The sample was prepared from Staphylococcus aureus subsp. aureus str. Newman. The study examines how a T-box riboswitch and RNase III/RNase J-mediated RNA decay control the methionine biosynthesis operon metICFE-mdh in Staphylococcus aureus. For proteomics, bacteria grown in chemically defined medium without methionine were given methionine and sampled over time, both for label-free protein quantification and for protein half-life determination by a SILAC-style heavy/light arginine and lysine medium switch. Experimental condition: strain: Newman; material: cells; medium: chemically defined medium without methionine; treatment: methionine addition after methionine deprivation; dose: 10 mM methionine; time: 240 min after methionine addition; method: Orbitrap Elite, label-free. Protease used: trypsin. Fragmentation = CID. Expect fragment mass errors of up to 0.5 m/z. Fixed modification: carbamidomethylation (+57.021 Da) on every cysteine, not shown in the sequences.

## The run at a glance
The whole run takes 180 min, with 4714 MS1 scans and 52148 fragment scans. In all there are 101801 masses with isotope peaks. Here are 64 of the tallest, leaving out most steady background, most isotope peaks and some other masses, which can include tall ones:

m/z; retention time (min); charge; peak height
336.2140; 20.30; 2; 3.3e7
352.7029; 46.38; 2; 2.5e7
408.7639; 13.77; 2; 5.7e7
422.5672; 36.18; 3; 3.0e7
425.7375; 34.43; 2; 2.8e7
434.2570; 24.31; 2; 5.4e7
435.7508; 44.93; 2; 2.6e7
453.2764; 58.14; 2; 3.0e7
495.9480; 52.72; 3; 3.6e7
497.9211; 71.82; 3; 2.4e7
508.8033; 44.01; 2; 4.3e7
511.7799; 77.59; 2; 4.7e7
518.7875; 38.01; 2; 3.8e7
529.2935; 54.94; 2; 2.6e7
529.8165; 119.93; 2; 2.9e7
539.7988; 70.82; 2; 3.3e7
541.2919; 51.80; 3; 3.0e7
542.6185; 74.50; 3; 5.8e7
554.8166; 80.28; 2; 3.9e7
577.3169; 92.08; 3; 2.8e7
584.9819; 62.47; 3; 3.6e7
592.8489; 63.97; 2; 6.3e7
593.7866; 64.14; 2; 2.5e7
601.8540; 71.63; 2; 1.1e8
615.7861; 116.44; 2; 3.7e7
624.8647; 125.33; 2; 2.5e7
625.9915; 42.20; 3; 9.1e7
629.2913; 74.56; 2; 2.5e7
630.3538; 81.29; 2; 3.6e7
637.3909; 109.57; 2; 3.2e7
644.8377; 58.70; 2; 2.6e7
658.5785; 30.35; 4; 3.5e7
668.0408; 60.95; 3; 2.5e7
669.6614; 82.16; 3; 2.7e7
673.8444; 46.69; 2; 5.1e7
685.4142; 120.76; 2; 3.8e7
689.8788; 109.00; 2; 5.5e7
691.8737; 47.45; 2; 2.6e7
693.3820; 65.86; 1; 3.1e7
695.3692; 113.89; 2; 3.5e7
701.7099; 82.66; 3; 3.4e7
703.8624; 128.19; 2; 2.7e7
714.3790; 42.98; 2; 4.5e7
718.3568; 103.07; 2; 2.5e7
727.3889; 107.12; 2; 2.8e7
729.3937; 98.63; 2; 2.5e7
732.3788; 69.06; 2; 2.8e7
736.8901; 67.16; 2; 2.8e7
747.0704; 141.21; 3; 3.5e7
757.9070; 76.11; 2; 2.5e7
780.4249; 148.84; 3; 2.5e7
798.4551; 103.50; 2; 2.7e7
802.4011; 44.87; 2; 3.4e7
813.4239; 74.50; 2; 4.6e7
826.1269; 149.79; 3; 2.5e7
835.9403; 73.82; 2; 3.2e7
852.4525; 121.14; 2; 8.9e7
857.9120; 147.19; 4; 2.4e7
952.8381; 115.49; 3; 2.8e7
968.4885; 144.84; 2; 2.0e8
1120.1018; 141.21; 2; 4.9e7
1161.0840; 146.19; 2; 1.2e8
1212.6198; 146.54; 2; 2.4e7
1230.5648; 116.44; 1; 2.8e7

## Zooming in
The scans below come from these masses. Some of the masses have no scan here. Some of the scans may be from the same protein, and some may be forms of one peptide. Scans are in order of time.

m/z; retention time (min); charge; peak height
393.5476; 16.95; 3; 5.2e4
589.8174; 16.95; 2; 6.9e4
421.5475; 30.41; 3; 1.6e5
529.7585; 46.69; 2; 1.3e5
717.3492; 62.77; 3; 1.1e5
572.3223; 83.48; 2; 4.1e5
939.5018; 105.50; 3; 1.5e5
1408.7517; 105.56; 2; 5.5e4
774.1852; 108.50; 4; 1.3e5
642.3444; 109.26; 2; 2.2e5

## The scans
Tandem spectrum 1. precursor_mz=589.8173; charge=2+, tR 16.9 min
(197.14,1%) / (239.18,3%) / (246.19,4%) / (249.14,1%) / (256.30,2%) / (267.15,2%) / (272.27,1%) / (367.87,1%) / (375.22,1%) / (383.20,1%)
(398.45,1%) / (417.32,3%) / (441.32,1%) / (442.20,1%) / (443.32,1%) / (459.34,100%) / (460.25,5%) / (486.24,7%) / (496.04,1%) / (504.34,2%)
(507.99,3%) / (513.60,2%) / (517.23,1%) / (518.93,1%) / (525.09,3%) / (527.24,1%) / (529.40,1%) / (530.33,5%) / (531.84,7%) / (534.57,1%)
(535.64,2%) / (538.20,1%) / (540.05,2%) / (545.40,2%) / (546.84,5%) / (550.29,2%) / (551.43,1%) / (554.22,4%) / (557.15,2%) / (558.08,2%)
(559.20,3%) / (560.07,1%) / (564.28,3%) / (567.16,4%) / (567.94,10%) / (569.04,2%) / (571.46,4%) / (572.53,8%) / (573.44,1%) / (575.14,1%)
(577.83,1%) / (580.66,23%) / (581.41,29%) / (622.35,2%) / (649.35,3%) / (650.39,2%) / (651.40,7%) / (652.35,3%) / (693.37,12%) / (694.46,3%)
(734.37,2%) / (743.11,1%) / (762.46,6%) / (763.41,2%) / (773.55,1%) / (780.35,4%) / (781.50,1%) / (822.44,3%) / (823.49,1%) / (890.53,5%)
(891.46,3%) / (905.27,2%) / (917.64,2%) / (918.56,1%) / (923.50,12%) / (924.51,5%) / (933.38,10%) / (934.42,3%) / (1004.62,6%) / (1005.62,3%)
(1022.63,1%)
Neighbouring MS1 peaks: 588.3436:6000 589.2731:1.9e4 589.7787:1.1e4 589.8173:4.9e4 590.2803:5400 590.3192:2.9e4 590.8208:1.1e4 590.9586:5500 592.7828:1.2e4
Peptide: VRTEYLQNR, 99%
From: DNA-directed DNA polymerase (dnaX, A0A0H3K6D2)
Labelled peaks: 417.32 y3, 530.33 y4, 693.37 y5, 822.44 y6, 923.50 y7, 486.24 b4, 649.35 b5, 762.46 b6, 890.53 b7, 1004.62 b8, 239.18 b2-NH3, 580.66 prec-H2O++, 694.46 y5 13C, 763.41 b6 13C, 823.49 y6 13C, 891.46 b7 13C, 924.51 y7 13C, 1005.62 b8 13C

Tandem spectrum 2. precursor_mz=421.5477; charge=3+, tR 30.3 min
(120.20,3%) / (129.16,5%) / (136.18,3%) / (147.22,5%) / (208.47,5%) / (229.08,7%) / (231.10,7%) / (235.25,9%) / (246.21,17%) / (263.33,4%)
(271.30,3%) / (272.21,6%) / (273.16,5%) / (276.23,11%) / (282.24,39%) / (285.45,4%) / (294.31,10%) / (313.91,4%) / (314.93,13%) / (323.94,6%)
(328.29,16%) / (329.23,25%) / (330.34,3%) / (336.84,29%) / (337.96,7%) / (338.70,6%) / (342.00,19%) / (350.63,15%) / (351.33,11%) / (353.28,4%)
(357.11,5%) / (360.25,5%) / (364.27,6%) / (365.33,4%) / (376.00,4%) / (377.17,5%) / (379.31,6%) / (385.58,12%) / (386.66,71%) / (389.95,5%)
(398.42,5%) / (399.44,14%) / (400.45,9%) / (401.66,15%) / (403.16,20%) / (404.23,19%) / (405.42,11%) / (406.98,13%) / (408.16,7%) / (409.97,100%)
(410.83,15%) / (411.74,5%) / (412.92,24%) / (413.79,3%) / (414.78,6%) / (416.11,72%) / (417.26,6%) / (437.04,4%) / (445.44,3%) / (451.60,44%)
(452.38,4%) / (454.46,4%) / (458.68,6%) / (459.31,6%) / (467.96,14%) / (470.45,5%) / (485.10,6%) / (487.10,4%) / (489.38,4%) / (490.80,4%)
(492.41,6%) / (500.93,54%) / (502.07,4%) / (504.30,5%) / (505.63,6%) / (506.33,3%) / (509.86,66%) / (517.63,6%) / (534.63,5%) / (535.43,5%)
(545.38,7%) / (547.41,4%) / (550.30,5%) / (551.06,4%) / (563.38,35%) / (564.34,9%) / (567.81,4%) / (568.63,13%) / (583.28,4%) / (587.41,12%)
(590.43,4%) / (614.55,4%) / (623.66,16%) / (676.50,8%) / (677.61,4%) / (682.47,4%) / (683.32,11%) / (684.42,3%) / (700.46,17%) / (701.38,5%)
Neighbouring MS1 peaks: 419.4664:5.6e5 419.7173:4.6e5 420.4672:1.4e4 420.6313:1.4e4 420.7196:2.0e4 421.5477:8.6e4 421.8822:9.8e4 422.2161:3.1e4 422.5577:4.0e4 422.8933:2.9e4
Peptide: QSHAYIFSGPR, 99%
From: DNA-directed DNA polymerase (dnaX, A0A0H3K6D2)
Labelled peaks: 272.21 y2, 329.23 y3, 563.38 y5, 282.24 y5++, 676.50 y6, 353.28 b3, 587.41 b5, 294.31 b5++, 700.46 b6, 350.63 b6++, 467.96 b8++, 120.20 imm F, 136.18 imm Y, 564.34 y5 13C, 677.61 y6 13C, 701.38 b6 13C

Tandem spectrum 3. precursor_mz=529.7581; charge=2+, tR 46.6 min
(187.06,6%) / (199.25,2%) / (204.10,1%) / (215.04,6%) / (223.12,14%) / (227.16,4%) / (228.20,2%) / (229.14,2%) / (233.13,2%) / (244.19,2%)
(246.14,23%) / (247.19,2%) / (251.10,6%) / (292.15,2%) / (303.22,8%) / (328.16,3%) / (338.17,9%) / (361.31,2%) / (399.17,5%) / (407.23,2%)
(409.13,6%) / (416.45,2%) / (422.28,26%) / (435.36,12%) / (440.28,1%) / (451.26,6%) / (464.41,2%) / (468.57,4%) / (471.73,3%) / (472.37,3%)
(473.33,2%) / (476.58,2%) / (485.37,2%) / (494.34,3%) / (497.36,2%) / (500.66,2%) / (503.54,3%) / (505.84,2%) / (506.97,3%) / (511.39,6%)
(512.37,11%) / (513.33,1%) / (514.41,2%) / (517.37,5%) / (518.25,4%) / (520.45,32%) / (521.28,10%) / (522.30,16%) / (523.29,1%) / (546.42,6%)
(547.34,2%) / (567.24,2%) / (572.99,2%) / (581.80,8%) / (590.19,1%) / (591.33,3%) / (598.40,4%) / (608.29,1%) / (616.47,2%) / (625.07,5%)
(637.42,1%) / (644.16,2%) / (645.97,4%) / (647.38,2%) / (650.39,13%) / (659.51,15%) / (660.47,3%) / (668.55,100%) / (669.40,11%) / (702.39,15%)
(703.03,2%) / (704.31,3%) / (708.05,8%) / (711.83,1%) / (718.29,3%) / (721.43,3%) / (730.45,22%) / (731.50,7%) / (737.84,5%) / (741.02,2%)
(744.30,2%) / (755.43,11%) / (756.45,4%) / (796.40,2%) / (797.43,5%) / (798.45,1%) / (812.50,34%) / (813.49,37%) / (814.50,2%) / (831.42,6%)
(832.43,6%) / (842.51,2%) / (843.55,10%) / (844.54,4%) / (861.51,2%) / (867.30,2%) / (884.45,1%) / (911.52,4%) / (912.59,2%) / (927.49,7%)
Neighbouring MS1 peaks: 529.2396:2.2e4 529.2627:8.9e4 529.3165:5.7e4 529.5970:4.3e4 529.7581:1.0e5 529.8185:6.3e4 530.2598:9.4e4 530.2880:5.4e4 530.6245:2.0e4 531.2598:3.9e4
Peptide: MNYQALYR, 99%
From: DNA-directed DNA polymerase (dnaX, A0A0H3K6D2)
Labelled peaks: 338.17 y2, 451.26 y3, 522.30 y4, 650.39 y5, 813.49 y6, 927.49 y7, 246.14 b2, 409.13 b3, 721.43 b6, 796.40 y6-NH3, 229.14 b2-NH3, 591.33 b5-NH3, 704.31 b6-NH3, 867.30 b7-NH3, 520.45 prec-H2O++, 523.29 y4 13C, 814.50 y6 13C

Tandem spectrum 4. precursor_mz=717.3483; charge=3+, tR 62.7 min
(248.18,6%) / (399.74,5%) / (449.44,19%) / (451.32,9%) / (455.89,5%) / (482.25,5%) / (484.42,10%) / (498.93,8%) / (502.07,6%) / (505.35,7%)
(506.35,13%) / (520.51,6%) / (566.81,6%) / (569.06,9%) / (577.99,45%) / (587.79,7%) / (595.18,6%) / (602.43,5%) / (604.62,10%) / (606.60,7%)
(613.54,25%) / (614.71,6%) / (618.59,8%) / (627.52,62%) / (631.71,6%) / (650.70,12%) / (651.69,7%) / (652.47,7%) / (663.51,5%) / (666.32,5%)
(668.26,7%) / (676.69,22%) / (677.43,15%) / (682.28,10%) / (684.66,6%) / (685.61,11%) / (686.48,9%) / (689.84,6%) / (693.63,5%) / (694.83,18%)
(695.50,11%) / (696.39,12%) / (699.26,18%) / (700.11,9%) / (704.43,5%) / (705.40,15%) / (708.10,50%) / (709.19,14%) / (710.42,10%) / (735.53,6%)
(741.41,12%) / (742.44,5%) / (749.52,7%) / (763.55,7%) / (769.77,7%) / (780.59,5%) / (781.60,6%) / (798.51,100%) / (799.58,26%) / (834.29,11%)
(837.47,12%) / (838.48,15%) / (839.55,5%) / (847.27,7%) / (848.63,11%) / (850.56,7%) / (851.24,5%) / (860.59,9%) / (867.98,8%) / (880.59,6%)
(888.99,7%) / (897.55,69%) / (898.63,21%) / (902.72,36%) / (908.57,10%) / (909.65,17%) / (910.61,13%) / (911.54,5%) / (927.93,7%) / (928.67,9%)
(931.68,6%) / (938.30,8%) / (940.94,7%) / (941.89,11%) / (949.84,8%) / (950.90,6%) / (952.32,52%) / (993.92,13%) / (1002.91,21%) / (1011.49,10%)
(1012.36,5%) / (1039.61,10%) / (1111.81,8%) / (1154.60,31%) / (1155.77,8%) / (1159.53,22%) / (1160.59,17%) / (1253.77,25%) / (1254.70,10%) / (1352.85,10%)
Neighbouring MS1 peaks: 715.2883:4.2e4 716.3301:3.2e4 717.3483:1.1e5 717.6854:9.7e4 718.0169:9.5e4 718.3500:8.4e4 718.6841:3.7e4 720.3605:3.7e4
Peptide: MYRPQSFEDVVGQEHVTK, 99%
From: DNA-directed DNA polymerase (dnaX, A0A0H3K6D2)
Labelled peaks: 248.18 y2, 484.42 y4, 613.54 y5, 741.41 y6, 798.51 y7, 897.55 y8, 449.44 y8++, 498.93 y9++, 1111.81 y10, 694.83 y12++, 850.56 y15++, 928.67 y16++, 451.32 b3, 763.55 b6, 455.89 b7++, 1039.61 b8, 1154.60 b9, 577.99 b9++, 1253.77 b10, 627.52 b10++, 1352.85 b11, 705.40 b12++, 769.77 b13++, 834.29 b14++, 902.72 b15++, 952.32 b16++, 1002.91 b17++, 780.59 y7-H2O, 781.60 y7-NH3, 880.59 y8-NH3, 685.61 y12-H2O++, 569.06 b9-H2O++, 618.59 b10-H2O++, 614.71 y5 13C, 742.44 y6 13C, 799.58 y7 13C, 898.63 y8 13C, 1155.77 b9 13C, 1254.70 b10 13C

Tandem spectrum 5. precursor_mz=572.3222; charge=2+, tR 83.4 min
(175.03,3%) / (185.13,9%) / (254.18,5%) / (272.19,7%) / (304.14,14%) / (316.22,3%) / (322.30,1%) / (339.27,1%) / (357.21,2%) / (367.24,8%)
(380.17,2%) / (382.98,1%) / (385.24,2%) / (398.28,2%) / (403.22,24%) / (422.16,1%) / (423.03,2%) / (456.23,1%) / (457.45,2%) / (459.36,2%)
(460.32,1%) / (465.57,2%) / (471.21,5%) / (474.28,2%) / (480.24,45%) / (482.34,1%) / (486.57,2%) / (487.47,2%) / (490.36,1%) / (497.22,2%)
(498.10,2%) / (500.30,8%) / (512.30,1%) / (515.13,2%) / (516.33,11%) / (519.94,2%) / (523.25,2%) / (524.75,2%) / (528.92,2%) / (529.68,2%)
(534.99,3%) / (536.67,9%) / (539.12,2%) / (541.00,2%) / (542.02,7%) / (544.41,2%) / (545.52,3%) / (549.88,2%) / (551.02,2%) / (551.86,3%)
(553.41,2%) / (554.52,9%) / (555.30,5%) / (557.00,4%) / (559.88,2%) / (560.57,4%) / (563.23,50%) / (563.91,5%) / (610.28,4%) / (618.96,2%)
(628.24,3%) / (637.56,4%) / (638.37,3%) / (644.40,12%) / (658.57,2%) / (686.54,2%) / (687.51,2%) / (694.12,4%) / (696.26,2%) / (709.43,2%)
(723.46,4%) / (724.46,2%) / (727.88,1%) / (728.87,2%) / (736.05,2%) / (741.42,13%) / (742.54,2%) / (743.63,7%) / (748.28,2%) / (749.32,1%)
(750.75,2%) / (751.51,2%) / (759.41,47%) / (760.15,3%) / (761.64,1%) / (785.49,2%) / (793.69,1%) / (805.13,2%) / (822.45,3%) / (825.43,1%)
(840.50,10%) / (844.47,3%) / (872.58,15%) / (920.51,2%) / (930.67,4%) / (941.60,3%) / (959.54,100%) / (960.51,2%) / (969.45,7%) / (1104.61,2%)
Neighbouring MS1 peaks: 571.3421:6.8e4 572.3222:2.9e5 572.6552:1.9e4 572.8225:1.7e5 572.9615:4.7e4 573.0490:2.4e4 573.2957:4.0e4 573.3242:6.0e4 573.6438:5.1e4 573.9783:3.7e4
Peptide: AISLDQIVER, 99%
From: DNA-directed DNA polymerase (dnaX, A0A0H3K6D2)
Labelled peaks: 175.03 y1, 304.14 y2, 403.22 y3, 516.33 y4, 644.40 y5, 759.41 y6, 872.58 y7, 959.54 y8, 480.24 y8++, 536.67 y9++, 185.13 b2, 272.19 b3, 500.30 b5, 741.42 b7, 840.50 b8, 969.45 b9, 254.18 b3-H2O, 367.24 b4-H2O, 610.28 b6-H2O, 723.46 b7-H2O, 822.45 b8-H2O, 357.21 a4, 563.23 prec-H2O++, 742.54 b7 13C, 960.51 y8 13C

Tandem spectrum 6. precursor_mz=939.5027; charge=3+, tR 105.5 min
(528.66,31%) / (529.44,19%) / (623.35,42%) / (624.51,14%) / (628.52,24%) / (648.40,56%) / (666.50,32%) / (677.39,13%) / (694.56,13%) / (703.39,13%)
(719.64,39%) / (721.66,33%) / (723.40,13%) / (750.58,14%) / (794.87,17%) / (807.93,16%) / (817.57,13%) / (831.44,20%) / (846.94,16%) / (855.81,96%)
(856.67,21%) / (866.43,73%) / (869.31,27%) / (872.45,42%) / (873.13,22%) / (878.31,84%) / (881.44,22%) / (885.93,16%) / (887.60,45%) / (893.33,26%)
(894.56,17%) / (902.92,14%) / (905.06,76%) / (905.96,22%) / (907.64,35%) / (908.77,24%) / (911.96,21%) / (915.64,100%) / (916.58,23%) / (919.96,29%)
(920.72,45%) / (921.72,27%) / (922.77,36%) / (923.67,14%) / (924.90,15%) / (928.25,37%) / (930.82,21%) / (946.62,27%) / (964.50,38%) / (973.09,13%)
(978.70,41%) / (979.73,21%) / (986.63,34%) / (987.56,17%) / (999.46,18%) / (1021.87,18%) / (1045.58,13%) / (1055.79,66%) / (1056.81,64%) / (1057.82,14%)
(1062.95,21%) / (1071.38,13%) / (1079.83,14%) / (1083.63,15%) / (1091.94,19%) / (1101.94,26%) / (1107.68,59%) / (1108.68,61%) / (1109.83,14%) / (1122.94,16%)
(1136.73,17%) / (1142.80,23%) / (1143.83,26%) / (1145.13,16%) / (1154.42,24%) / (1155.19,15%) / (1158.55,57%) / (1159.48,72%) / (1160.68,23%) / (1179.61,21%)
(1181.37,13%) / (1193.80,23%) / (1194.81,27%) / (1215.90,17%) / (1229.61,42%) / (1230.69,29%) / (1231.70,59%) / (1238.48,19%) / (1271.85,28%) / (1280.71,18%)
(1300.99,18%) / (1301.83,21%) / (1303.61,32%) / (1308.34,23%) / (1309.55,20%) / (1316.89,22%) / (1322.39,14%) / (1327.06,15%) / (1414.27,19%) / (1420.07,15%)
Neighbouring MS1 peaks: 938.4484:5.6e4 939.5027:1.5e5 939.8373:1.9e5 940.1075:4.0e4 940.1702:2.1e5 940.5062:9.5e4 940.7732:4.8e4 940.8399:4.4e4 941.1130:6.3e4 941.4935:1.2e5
Peptide: GQPQVIANVAEPAQIASSPNTDVLLQR, 99%
From: DNA-directed DNA polymerase (dnaX, A0A0H3K6D2)
Labelled peaks: 628.52 y5, 1055.79 y9, 1142.80 y10, 1229.61 y11, 855.81 y16++, 1154.42 y22++, 623.35 b6, 694.56 b7, 907.64 b9, 978.70 b10, 1107.68 b11, 794.87 b16++, 624.51 b6 13C, 908.77 b9 13C, 979.73 b10 13C, 1230.69 y11 13C

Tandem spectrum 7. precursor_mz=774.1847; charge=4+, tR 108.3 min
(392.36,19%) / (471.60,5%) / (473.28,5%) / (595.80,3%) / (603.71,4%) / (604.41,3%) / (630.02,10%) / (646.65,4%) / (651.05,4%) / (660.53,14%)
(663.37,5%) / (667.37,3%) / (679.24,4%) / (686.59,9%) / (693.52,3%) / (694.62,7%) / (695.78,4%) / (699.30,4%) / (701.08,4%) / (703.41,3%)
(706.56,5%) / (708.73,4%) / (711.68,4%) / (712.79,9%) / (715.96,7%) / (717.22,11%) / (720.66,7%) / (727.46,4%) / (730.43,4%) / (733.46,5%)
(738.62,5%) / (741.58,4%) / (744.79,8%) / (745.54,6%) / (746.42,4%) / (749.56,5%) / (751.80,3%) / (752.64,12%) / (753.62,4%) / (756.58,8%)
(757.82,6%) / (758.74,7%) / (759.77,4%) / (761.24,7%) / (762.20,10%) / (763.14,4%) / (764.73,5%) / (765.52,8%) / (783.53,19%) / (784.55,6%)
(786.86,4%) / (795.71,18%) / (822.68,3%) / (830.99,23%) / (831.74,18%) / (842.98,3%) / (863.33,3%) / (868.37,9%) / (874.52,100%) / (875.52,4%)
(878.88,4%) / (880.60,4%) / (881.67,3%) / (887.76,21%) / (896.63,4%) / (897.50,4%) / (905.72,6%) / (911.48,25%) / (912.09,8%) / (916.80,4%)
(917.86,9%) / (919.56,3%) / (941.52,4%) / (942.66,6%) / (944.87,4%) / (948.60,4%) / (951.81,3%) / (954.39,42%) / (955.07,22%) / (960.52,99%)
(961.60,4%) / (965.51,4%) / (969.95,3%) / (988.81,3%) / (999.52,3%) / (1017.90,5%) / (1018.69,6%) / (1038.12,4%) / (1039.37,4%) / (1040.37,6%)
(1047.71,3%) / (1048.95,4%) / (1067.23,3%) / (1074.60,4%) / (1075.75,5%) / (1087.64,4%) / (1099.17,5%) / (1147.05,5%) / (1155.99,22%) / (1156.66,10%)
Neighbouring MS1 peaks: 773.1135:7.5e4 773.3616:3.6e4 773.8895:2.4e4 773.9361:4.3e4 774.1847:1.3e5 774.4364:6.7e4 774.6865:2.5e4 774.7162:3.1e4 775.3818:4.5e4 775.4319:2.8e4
Peptide: TLEEPPAHAIFILATTEPHKIPPTIISR as its M+1 isotope, 99%
From: DNA-directed DNA polymerase (dnaX, A0A0H3K6D2)
Labelled peaks: 686.59 y6, 783.53 y7, 392.36 y7++, 896.63 y8, 795.71 y14++, 830.99 y15++, 887.76 y16++, 874.52 y24+++, 960.52 y26+++, 473.28 b4, 667.37 b6, 660.53 b12++, 717.22 b13++, 752.64 b14++, 917.86 b17++, 1155.99 b21++, 954.39 y26-H2O+++, 630.02 y11++ or y17+++, 784.55 y7 13C

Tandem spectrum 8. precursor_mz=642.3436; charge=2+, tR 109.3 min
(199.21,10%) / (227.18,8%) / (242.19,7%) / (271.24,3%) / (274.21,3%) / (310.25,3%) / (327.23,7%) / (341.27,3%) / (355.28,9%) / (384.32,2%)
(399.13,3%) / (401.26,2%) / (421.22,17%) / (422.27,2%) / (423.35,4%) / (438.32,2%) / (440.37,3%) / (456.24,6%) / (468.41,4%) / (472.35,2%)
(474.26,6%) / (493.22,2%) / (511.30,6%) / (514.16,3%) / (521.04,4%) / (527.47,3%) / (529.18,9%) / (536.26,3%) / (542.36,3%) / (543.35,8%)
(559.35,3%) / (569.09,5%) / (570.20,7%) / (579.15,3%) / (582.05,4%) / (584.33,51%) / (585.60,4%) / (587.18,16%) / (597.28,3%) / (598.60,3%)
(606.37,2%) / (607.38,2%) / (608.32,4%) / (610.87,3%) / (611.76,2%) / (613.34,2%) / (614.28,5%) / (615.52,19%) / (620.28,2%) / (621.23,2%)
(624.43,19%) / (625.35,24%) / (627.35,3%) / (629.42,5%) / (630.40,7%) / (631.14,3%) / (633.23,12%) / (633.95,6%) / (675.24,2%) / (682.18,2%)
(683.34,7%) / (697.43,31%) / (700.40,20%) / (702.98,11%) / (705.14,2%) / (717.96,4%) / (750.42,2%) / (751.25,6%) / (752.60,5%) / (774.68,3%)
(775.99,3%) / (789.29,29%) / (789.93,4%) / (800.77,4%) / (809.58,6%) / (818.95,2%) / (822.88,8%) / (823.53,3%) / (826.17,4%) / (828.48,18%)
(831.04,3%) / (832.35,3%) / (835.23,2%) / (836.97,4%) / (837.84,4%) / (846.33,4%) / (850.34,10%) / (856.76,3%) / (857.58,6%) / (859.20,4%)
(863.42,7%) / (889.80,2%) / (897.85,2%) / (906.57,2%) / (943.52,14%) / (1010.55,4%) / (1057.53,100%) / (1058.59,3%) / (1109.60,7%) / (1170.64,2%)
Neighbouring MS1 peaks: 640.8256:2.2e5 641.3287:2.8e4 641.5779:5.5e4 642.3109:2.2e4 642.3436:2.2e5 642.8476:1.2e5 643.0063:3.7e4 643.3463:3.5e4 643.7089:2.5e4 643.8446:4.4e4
Peptide: LINDMIYFVR, 99%
From: DNA-directed DNA polymerase (dnaX, A0A0H3K6D2)
Labelled peaks: 274.21 y2, 421.22 y3, 584.33 y4, 697.43 y5, 828.48 y6, 943.52 y7, 1057.53 y8, 529.18 y8++, 1170.64 y9, 227.18 b2, 341.27 b3, 456.24 b4, 587.18 b5, 700.40 b6, 863.42 b7, 1010.55 b8, 1109.60 b9, 438.32 b4-H2O, 683.34 b6-NH3, 199.21 a2, 633.23 prec-H2O++, 422.27 y3 13C, 1058.59 y8 13C

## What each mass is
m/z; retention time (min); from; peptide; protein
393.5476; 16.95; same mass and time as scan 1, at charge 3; VRTEYLQNR; dnaX
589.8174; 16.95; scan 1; VRTEYLQNR; dnaX
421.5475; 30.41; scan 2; QSHAYIFSGPR; dnaX
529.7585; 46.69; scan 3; MNYQALYR; dnaX
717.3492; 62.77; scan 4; MYRPQSFEDVVGQEHVTK; dnaX
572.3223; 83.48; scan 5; AISLDQIVER; dnaX
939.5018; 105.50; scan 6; GQPQVIANVAEPAQIASSPNTDVLLQR; dnaX
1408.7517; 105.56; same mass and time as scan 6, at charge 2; GQPQVIANVAEPAQIASSPNTDVLLQR; dnaX
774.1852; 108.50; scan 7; TLEEPPAHAIFILATTEPHKIPPTIISR as its M+1 isotope; dnaX
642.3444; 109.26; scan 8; LINDMIYFVR; dnaX

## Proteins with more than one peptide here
- Scans 1, 2, 3, 4, 5, 6, 7 and 8: 8 peptides of DNA-directed DNA polymerase (dnaX, A0A0H3K6D2). These scans cover residues 1-26, 37-47, 142-169, 177-186, 281-290, 352-378 and 521-529 of its 565 residues.